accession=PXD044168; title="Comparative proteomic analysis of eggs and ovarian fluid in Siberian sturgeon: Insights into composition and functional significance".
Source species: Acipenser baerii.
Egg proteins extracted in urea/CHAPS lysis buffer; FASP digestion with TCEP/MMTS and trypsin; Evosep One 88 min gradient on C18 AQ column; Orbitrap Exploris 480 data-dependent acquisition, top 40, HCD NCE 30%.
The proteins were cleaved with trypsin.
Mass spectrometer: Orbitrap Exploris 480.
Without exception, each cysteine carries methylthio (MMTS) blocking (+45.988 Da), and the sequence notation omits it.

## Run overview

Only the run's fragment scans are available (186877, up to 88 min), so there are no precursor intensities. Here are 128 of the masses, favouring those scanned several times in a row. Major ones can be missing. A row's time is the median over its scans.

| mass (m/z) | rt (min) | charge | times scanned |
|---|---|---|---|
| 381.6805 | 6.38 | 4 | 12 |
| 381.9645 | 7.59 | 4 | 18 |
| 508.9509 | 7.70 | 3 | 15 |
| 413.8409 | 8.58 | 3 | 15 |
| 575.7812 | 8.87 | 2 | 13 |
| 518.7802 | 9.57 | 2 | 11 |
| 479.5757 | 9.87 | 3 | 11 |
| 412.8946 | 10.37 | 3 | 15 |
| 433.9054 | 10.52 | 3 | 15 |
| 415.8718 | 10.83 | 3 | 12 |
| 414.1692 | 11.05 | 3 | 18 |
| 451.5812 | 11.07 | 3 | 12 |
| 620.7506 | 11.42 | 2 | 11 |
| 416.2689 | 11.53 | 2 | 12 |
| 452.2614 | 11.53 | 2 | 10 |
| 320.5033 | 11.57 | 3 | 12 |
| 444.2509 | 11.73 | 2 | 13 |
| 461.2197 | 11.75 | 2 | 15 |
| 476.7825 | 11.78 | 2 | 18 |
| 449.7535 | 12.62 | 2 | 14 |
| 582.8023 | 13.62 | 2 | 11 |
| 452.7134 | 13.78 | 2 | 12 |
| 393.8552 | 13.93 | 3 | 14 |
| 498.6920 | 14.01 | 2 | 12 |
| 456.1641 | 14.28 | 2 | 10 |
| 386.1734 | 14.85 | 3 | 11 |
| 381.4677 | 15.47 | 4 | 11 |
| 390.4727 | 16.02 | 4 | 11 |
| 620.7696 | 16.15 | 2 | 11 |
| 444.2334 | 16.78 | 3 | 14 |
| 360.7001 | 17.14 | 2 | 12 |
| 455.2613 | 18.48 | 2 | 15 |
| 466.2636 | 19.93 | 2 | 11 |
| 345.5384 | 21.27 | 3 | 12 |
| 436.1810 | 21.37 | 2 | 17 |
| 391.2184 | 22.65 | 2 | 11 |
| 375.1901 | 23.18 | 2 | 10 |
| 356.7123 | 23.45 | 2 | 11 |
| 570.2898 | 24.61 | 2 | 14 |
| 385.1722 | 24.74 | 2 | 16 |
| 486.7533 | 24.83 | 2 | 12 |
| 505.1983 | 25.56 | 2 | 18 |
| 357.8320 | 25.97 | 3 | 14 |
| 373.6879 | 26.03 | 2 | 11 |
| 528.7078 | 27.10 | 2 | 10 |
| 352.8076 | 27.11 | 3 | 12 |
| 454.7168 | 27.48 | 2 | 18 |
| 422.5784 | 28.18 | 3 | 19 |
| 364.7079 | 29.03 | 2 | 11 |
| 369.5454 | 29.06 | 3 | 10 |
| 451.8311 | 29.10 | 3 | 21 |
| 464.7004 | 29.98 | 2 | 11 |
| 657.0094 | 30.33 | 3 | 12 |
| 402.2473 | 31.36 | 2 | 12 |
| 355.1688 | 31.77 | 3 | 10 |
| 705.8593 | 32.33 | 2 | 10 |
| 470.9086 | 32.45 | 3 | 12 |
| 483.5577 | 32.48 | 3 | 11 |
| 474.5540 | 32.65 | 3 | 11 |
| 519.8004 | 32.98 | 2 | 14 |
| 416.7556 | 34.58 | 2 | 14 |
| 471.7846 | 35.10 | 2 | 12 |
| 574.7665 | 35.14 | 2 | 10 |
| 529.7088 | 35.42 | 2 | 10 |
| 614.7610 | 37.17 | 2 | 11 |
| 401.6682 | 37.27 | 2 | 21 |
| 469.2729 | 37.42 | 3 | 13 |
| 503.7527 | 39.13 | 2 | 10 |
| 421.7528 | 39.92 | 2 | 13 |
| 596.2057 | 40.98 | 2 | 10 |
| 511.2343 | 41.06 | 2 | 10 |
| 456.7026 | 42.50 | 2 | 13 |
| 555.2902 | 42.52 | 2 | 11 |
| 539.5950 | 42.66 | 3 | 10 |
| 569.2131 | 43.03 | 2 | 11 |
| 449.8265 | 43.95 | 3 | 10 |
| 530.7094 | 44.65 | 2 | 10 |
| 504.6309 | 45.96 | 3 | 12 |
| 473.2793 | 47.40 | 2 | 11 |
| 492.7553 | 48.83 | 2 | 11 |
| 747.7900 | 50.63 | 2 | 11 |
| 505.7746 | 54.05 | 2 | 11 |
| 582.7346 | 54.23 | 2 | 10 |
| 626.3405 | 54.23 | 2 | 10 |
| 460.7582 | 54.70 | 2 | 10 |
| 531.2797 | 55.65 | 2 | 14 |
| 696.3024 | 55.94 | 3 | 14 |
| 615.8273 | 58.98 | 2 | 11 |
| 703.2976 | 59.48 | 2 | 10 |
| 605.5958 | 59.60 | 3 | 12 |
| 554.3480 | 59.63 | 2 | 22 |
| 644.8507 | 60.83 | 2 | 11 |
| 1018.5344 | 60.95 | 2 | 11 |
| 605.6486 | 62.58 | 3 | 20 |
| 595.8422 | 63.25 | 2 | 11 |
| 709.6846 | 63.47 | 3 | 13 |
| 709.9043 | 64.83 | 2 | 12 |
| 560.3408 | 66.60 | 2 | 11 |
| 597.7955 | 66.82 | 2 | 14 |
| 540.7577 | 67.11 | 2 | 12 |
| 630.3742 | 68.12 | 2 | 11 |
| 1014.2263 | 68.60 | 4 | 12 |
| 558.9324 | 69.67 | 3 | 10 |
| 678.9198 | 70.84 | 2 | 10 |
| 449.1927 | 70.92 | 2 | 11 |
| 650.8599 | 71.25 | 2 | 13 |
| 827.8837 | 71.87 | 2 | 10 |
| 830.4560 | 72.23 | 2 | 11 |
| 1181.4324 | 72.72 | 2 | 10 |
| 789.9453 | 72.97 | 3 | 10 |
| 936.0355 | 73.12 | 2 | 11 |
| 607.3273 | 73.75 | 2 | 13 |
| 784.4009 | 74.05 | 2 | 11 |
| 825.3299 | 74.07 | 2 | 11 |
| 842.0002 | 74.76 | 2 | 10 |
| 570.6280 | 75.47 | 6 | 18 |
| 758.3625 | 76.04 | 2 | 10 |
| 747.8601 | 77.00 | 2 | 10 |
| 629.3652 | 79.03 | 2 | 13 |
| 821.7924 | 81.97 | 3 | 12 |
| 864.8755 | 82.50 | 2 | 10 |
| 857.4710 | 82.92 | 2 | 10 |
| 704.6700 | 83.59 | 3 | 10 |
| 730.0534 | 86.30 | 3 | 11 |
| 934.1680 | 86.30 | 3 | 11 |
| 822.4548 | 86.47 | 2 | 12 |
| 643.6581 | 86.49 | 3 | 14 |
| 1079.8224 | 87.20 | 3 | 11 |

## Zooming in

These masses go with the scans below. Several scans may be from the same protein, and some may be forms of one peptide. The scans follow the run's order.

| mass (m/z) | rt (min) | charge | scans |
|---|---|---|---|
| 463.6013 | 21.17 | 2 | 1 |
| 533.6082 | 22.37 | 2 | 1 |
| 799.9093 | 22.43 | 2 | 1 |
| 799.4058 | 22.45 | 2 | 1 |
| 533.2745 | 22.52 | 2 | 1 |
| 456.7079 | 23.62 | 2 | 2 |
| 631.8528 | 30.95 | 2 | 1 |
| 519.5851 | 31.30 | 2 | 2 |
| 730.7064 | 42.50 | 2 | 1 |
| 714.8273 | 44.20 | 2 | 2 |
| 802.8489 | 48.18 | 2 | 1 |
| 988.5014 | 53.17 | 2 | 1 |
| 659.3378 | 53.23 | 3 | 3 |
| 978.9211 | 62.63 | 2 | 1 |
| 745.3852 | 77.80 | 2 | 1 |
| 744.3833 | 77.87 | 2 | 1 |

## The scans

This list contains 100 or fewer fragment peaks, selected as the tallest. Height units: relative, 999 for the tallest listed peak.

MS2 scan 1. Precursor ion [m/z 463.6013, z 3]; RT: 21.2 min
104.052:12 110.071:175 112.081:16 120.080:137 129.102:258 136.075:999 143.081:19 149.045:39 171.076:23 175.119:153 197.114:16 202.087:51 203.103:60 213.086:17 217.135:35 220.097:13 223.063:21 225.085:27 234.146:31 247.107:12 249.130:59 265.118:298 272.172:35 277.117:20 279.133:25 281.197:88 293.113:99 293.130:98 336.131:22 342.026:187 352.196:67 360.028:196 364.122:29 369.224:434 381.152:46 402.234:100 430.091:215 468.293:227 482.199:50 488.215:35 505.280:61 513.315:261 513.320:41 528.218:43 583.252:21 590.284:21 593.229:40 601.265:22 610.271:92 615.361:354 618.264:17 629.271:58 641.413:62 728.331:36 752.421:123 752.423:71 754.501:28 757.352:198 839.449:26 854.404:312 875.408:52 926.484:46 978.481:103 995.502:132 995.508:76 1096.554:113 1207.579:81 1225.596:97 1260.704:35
Fragment matches: immonium Y = 136.075; b3-H2O++ = 171.076; y1 = 175.119; y4 = 513.315; y5 = 641.413; y6 = 754.501; y10 = 1260.704
Interpretation: KDDLYIKPIQR
Assignment confidence: 0.50
Source protein: Elongation factor 2 (EEF2, A0AAD8FPS4, Acipenser oxyrinchus), if the peptide is right

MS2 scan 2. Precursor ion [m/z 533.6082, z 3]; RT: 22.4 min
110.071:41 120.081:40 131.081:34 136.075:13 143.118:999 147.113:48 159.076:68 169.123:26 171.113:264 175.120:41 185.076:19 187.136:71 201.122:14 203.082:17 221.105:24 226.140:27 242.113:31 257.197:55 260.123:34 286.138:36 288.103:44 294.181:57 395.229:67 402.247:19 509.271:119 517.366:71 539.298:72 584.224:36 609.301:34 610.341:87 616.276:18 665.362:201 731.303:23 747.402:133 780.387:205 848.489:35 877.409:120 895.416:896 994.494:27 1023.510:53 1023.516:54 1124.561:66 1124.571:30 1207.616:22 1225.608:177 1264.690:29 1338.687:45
Fragment matches: immonium H = 110.071; immonium F = 120.081; a2 = 131.081; b2 = 159.076; y1 = 175.120; b3-H2O = 242.113; b3 = 260.123; y3 = 402.247; y4 = 539.298; y5 = 610.341; y6 = 747.402; y8 = 1023.510; y9 = 1124.561; y10 = 1225.608; y11 = 1338.687
Interpretation: TGTITTFEHAHNLR isolated at M+1
Assignment confidence: 0.99
Source protein: Elongation factor 2 (EEF2, A0AAD8FPS4, Acipenser oxyrinchus)

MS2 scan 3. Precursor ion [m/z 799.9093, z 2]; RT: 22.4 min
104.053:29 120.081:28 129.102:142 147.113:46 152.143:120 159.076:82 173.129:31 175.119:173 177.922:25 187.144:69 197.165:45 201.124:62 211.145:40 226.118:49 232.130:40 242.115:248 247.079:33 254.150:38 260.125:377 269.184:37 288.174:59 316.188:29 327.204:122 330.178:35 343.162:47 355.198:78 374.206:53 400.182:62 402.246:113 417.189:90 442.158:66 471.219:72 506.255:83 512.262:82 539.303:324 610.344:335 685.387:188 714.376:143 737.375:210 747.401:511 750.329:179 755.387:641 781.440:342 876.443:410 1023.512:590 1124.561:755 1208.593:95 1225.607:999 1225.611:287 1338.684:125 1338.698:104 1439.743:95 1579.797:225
Fragment matches: immonium F = 120.081; b2 = 159.076; y1 = 175.119; a3 = 232.130; b3-H2O = 242.115; b3 = 260.125; TIT internal = 316.188; b4-H2O = 355.198; y3 = 402.246; y8++ = 512.262; y4 = 539.303; y5 = 610.344; y6 = 747.401; y7 = 876.443; y8 = 1023.512; y9 = 1124.561; y10 = 1225.607; y11 = 1338.698; y12 = 1439.743
Interpretation: TGTITTFEHAHNLR isolated at M+1
Assignment confidence: 0.99
Source protein: Elongation factor 2 (EEF2, A0AAD8FPS4, Acipenser oxyrinchus)

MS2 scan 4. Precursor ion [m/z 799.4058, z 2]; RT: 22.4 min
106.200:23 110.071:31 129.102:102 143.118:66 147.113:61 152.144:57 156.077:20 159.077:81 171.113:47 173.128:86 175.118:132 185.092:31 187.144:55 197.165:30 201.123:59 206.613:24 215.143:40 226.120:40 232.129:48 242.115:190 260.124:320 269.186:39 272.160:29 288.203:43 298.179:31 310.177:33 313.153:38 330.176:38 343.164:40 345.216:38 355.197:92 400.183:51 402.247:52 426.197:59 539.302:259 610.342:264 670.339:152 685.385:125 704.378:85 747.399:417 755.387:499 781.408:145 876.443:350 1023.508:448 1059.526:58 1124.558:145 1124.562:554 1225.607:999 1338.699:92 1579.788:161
Fragment matches: immonium H = 110.071; b2 = 159.077; y1 = 175.118; a3 = 232.129; b3-H2O = 242.115; b3 = 260.124; GTI internal = 272.160; y2 = 288.203; b4-H2O = 355.197; y3 = 402.247; y4 = 539.302; y5 = 610.342; y6 = 747.399; y7 = 876.443; y8 = 1023.508; b10 = 1059.526; y9 = 1124.558; y10 = 1225.607; y11 = 1338.699
Interpretation: TGTITTFEHAHNLR
Assignment confidence: 0.99
Source protein: Elongation factor 2 (EEF2, A0AAD8FPS4, Acipenser oxyrinchus)

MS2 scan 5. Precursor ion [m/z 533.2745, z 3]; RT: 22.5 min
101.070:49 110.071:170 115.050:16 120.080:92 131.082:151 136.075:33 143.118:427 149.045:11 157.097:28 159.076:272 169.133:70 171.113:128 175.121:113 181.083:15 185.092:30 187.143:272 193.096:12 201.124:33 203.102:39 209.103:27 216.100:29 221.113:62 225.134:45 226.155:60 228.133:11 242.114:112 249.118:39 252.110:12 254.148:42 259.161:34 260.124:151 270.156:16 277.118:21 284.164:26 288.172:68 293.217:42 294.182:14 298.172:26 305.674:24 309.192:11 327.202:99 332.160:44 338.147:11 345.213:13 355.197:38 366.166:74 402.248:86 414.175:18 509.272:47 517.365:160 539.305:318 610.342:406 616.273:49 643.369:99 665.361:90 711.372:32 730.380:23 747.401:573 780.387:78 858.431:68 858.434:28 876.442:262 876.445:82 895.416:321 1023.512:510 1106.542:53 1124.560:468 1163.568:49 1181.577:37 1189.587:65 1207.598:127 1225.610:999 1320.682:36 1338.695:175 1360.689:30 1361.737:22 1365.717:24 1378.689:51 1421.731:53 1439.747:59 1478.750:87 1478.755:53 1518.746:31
Same neutral mass as scan 4, in a different charge state and at about the same time. Shared peaks include that scan's y4, y5, y6, y7, y8, y9, y10 and y11.
Fragment matches: immonium H = 110.071; immonium F = 120.080; a2 = 131.082; b2 = 159.076; y1 = 175.121; TT-H2O internal = 185.092; TT internal = 203.102; HA internal = 209.103; NL internal = 228.133; b3-H2O = 242.114; HN internal = 252.110; b3 = 260.124; y4++ = 270.156; FE internal = 277.118; y5++ = 305.674; EHA internal = 338.147; b4-H2O = 355.197; y3 = 402.248; FEH internal = 414.175; y4 = 539.305; y5 = 610.342; y12-H2O++ = 711.372; y6-NH3 = 730.380; y6 = 747.401; y7-H2O = 858.434; y7 = 876.442; y8 = 1023.512; y9-H2O = 1106.542; y9 = 1124.560; y10-H2O = 1207.598; y10 = 1225.610; y11-H2O = 1320.682; y11 = 1338.695; y12-H2O = 1421.731; y12 = 1439.747; y13-H2O = 1478.750
Interpretation: TGTITTFEHAHNLR
Assignment confidence: 0.99
Source protein: Elongation factor 2 (EEF2, A0AAD8FPS4, Acipenser oxyrinchus)

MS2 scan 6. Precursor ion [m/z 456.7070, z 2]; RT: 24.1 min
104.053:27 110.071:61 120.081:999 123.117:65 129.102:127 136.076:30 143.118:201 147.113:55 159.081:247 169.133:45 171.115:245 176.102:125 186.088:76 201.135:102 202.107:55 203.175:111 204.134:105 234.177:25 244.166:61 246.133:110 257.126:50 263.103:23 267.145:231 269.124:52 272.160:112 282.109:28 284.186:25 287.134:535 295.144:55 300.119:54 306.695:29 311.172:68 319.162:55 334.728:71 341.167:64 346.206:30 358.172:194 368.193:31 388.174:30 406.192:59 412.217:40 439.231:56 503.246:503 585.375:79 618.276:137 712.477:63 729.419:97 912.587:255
Fragment matches: immonium F = 120.081; y1-H2O = 129.102; y1 = 147.113; y2 = 204.134; DPS-H2O internal = 282.109; b2 = 295.144; DPS internal = 300.119; y3 = 319.162; y4 = 406.192; y5 = 503.246; y6 = 618.276
Interpretation: FFDPSN(+0.98)GK
Assignment confidence: 0.99
Source protein: Elongation factor 2 (EEF2, A0AAD8FPS4, Acipenser oxyrinchus)

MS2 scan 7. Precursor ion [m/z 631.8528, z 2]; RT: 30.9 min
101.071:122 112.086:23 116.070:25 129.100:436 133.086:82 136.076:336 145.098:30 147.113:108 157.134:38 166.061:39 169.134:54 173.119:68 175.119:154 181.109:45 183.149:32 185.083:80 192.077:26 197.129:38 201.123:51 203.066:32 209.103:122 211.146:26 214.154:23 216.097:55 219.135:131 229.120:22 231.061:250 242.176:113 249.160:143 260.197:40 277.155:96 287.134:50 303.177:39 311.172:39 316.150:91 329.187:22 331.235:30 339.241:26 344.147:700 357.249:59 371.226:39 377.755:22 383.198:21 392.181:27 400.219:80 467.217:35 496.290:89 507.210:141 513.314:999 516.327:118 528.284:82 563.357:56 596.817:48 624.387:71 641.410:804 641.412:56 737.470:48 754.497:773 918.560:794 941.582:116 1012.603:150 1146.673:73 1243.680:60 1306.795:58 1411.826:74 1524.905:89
Fragment matches: immonium Q = 101.071; immonium R-NH3 = 112.086; immonium Y = 136.076; y1 = 175.119; PI-CO internal = 183.149; DL-CO internal = 201.123; a2 = 203.066; PI internal = 211.146; DL internal = 229.120; b2 = 231.061; LY-CO internal = 249.160; LY internal = 277.155; y2 = 303.177; a3 = 316.150; IKP internal = 339.241; b3 = 344.147; y6++ = 377.755; DLY internal = 392.181; y4-NH3 = 496.290; b4 = 507.210; y4 = 513.314; y5-NH3 = 624.387; y5 = 641.410; y6-NH3 = 737.470; y6 = 754.497
Interpretation: DDLYIKPIQR isolated at M+2
Assignment confidence: 0.99
Source protein: Elongation factor 2 (EEF2, A0AAD8FPS4, Acipenser oxyrinchus)

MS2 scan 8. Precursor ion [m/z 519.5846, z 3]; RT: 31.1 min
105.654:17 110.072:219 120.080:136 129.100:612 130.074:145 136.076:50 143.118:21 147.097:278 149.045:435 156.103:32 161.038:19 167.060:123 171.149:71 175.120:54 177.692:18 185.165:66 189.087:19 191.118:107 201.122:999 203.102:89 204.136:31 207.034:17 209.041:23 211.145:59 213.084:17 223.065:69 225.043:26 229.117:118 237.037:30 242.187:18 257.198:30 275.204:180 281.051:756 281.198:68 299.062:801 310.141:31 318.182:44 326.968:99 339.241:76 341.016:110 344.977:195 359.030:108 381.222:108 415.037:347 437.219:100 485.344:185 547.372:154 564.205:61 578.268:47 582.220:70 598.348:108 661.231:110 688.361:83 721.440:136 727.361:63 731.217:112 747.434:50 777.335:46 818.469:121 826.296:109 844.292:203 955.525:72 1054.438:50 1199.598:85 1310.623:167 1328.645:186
Fragment matches: immonium H = 110.072; a2 = 201.122; b2 = 229.117; y2-H2O = 257.198; y2 = 275.204; PIK internal = 339.241; y4 = 485.344; y6 = 747.434; y7 = 818.469; y8 = 955.525; y10 = 1199.598; y11-H2O = 1310.623; y11 = 1328.645
Interpretation: DLEEDHACIPIKK
Assignment confidence: 0.70
Not ruled out: DLEEDHACIPLKK - 0.30
I/L variants: identical fragment masses.
Source protein: Elongation factor 2 (EEF2, A0AAD8FPS4, Acipenser oxyrinchus)

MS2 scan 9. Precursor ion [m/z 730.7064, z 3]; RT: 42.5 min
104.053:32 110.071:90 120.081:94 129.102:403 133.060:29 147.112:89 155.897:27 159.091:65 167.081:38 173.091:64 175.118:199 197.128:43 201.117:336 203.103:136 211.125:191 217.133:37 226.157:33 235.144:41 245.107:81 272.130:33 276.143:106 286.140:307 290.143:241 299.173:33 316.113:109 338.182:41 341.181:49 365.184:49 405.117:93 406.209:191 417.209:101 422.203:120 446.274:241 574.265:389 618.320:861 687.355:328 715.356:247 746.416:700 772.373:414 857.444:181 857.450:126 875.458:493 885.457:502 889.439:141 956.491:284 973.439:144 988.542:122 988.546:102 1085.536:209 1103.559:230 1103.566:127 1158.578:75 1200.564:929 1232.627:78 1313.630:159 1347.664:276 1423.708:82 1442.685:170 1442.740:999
Fragment matches: immonium F = 120.081; TA internal = 173.091; y1 = 175.118; DGL internal = 286.140; AED internal = 316.113; y4 = 446.274; y6 = 618.320; a6 = 687.355; b6 = 715.356; y7 = 746.416; b7 = 772.373; y8-H2O = 857.450; y8 = 875.458; b8 = 885.457; b9 = 956.491; y9 = 988.542; b10 = 1085.536; y10 = 1103.566; b11 = 1200.564; y11 = 1232.627; b13 = 1442.685
Interpretation: ARPFQDGLAEDIEKGDVTAR isolated at M+2
Assignment confidence: 0.99
Source protein: a variant or close relative of Elongation factor 2 (EEF2, A0AAD8FPS4, Acipenser oxyrinchus)

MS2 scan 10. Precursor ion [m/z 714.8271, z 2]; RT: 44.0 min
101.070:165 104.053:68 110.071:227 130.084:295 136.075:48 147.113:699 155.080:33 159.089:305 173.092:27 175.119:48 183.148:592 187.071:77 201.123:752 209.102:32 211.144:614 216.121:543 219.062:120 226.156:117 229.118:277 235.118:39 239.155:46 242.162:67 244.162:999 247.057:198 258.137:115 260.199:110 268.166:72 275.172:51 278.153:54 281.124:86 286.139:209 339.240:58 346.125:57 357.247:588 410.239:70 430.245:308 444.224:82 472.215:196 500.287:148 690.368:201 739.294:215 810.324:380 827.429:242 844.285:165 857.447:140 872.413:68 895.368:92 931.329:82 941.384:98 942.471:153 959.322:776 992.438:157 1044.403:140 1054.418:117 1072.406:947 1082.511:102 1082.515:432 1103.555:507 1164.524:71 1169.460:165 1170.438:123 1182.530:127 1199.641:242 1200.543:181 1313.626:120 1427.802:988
Fragment matches: immonium H = 110.071; y1 = 147.113; a2 = 201.123; b2 = 229.118; y2 = 260.199; y3-H2O = 339.240; y3 = 357.247; y6 = 690.368; b6 = 739.294; b7 = 810.324; y7 = 827.429; a8 = 931.329; b8 = 959.322; b9 = 1072.406; b10 = 1169.460; y10-H2O = 1182.530; y10 = 1200.543; y11 = 1313.626
Interpretation: DLEEDHACIPIK
Assignment confidence: 0.70
Not ruled out: DLEEDHACIPLK - 0.30
I/L variants: identical fragment masses.
Source protein: Elongation factor 2 (EEF2, A0AAD8FPS4, Acipenser oxyrinchus)

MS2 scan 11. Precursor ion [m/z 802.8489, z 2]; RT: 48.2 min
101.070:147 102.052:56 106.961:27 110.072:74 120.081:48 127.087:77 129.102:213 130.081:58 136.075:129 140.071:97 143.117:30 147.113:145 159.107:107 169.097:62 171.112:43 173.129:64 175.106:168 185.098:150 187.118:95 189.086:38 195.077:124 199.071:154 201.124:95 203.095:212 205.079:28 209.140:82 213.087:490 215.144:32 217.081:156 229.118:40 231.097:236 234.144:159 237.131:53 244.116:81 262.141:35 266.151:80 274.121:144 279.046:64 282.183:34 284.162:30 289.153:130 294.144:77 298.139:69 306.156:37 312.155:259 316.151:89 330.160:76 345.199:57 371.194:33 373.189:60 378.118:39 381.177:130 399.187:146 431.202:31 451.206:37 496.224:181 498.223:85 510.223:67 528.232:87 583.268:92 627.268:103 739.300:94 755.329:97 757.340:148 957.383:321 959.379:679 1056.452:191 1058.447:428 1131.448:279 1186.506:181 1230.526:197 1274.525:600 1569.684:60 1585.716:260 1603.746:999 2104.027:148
Fragment matches: immonium Q = 101.070; y1-H2O = 129.102; y1 = 147.113; b2-H2O = 213.087; b2 = 231.097; y2 = 234.144; VSE-H2O internal = 298.139; b3-H2O = 312.155; VSE internal = 316.151; b3 = 330.160; b4-H2O = 399.187; y4 = 496.224; b5-H2O = 528.232; y5 = 627.268; y6 = 755.329; y8 = 957.383; y9 = 1056.452
Interpretation: ETVSEVSDQMCLSK isolated at M+3
Assignment confidence: 0.99
Source protein: Elongation factor 2 (EEF2, A0AAD8FPS4, Acipenser oxyrinchus)

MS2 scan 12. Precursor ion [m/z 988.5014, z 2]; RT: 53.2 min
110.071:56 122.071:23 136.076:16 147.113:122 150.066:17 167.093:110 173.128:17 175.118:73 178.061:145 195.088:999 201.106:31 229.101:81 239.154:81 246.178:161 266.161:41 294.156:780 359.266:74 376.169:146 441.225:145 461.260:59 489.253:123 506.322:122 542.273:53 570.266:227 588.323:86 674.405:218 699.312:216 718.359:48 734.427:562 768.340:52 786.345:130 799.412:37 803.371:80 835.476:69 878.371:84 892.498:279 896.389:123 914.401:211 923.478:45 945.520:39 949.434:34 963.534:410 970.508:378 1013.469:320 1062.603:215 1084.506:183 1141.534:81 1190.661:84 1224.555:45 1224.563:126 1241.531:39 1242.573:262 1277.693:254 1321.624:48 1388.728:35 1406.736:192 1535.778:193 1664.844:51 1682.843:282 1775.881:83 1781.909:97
Fragment matches: immonium H = 110.071; y1 = 147.113; a2 = 167.093; b2 = 195.088; PM-CO internal = 201.106; PM internal = 229.101; y2 = 246.178; a3 = 266.161; b3 = 294.156; y3 = 359.266; PMF internal = 376.169; b4 = 441.225; PMFI internal = 489.253; a5 = 542.273; b5 = 570.266; PMFIV internal = 588.323; b6 = 699.312; y6 = 734.427; b7 = 786.345; y7 = 835.476; y8 = 892.498; b8-H2O = 896.389; b8 = 914.401; y9-H2O = 945.520; y9 = 963.534; b9 = 1013.469; y10 = 1062.603; b10 = 1084.506; b11 = 1141.534; y11 = 1190.661; b12-H2O = 1224.563; b12 = 1242.573; y12 = 1277.693; b13-H2O = 1321.624; y13-H2O = 1388.728; y13 = 1406.736; y14 = 1535.778; y15-H2O = 1664.844; y15 = 1682.843; y16 = 1781.909
Interpretation: GHVFEESQVAGTPMFIVK
Assignment confidence: 0.99
Source protein: a variant or close relative of Elongation factor 2 (EEF2, A0AAD8FPS4, Acipenser oxyrinchus)

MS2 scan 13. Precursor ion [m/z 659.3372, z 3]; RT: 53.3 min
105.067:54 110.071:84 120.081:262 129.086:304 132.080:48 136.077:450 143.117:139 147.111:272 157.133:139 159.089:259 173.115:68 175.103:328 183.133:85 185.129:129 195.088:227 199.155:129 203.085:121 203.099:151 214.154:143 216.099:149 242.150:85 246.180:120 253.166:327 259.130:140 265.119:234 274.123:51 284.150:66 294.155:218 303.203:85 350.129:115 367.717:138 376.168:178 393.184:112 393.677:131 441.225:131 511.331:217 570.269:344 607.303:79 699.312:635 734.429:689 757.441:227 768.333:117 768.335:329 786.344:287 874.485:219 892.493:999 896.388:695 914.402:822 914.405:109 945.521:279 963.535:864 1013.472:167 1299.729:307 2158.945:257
The same neutral mass as scan 12, at another charge and at about the same time. Shared peaks include that scan's b7, b8, b9, y1, y2, y6, y8 and y9.
Fragment matches: immonium H = 110.071; immonium F = 120.081; y1 = 147.111; b2 = 195.088; SQ internal = 216.099; y2 = 246.180; b3 = 294.155; y6++ = 367.717; PMF internal = 376.168; b7++ = 393.677; b4 = 441.225; b5 = 570.269; b6 = 699.312; y6 = 734.429; b7-H2O = 768.333; b7 = 786.344; y8-H2O = 874.485; y8 = 892.493; b8-H2O = 896.388; b8 = 914.402; y9-H2O = 945.521; y9 = 963.535; b9 = 1013.472
Interpretation: GHVFEESQVAGTPMFIVK
Assignment confidence: 0.99
Source protein: a variant or close relative of Elongation factor 2 (EEF2, A0AAD8FPS4, Acipenser oxyrinchus)

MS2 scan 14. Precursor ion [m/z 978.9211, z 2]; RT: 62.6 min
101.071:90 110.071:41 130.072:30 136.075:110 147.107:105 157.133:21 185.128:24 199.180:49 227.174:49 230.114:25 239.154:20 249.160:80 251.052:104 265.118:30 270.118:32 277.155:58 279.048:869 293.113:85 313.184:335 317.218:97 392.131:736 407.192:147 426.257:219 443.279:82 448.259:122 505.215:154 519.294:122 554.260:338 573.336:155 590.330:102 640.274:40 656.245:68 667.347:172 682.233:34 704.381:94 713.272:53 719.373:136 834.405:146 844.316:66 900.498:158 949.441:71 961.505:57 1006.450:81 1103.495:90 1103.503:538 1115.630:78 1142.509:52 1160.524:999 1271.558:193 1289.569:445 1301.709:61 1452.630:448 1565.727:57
Fragment matches: immonium Y = 136.075; LL-CO internal = 199.180; LL internal = 227.174; LY-CO internal = 249.160; a2 = 251.052; YE-CO internal = 265.118; LY internal = 277.155; b2 = 279.048; YE internal = 293.113; y3 = 317.218; b3 = 392.131; y4 = 448.259; b4 = 505.215; y5 = 519.294; y6 = 590.330; y7 = 719.373; y8 = 834.405; y10 = 1006.450; y11 = 1103.503; y12-H2O = 1142.509; y12 = 1160.524; y13-H2O = 1271.558; y13 = 1289.569; y14 = 1452.630; y15 = 1565.727
Interpretation: CELLYEGPGDDEAAMGIK
Assignment confidence: 0.99
Source protein: Elongation factor 2 (EEF2, A0AAD8FPS4, Acipenser oxyrinchus)

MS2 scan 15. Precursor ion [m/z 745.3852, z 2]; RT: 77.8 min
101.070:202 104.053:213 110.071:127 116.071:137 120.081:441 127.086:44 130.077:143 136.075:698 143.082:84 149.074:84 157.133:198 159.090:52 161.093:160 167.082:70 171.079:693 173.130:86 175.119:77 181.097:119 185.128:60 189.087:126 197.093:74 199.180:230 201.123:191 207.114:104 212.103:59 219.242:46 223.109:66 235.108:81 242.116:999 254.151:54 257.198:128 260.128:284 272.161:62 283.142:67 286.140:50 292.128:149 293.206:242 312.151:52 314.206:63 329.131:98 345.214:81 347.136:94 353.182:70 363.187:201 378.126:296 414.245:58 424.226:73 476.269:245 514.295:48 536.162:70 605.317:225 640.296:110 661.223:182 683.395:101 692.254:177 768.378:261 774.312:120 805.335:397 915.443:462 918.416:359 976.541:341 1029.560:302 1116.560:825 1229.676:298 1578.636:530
Fragment matches: immonium F = 120.081; immonium Y = 136.075; a2 = 161.093; b2-H2O = 171.079; b2 = 189.087; b3-H2O = 242.116; AIS-H2O internal = 254.151; b3 = 260.128; AIS internal = 272.161; ISL internal = 314.206; y3 = 363.187; LFY internal = 424.226; y4 = 476.269; y5 = 605.317; y6 = 768.378; y7 = 915.443
Interpretation: STAISLFYELSEK isolated at M+2
Assignment confidence: 0.99
Source protein: Elongation factor 2 (EEF2, A0AAD8FPS4, Acipenser oxyrinchus)

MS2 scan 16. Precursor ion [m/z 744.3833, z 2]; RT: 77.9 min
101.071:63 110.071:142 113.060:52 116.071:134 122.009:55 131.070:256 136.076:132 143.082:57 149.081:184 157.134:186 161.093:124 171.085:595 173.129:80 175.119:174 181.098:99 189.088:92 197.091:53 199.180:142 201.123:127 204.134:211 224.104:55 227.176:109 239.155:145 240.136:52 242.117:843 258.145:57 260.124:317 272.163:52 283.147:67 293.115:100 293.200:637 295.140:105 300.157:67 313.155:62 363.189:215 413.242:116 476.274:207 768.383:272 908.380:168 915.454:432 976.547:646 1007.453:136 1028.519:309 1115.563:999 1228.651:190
Fragment matches: immonium Y = 136.076; a2 = 161.093; IS-CO internal = 173.129; b2 = 189.088; IS internal = 201.123; b3-H2O = 242.117; y2-H2O = 258.145; b3 = 260.124; AIS internal = 272.163; YE internal = 293.115; y3 = 363.189; y4 = 476.274; y6 = 768.383; y7 = 915.454; y8 = 1028.519; y9 = 1115.563; y10 = 1228.651
Interpretation: STAISLFYELSEK
Assignment confidence: 0.99
Source protein: Elongation factor 2 (EEF2, A0AAD8FPS4, Acipenser oxyrinchus)

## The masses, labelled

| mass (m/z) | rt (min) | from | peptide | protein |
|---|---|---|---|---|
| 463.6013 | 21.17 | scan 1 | KDDLYIKPIQR (only a guess) | EEF2, if the peptide is right |
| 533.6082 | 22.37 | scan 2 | TGTITTFEHAHNLR isolated at M+1 | EEF2 |
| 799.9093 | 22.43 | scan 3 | TGTITTFEHAHNLR isolated at M+1 | EEF2 |
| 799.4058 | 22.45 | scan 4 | TGTITTFEHAHNLR | EEF2 |
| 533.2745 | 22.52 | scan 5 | TGTITTFEHAHNLR | EEF2 |
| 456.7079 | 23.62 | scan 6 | FFDPSN(+0.98)GK | EEF2 |
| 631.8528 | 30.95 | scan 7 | DDLYIKPIQR isolated at M+2 | EEF2 |
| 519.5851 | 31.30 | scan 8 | DLEEDHACIPIKK (I or L uncertain) | EEF2 |
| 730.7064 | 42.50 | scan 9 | ARPFQDGLAEDIEKGDVTAR isolated at M+2 | a variant or close relative of EEF2 |
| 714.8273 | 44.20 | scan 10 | DLEEDHACIPIK (I or L uncertain) | EEF2 |
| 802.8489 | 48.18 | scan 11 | ETVSEVSDQMCLSK isolated at M+3 | EEF2 |
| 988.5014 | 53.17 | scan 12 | GHVFEESQVAGTPMFIVK | a variant or close relative of EEF2 |
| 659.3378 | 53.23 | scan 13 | GHVFEESQVAGTPMFIVK | a variant or close relative of EEF2 |
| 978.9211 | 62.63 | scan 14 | CELLYEGPGDDEAAMGIK | EEF2 |
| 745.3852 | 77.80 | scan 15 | STAISLFYELSEK isolated at M+2 | EEF2 |
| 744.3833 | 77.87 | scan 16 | STAISLFYELSEK | EEF2 |

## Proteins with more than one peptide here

- Scans 2, 3, 4, 5, 6, 7, 8, 9, 10, 11, 12, 13, 14, 15 and 16: 10 peptides of Elongation factor 2 (EEF2, A0AAD8FPS4, Acipenser oxyrinchus) or of its close relatives. Scan 1 may belong here too.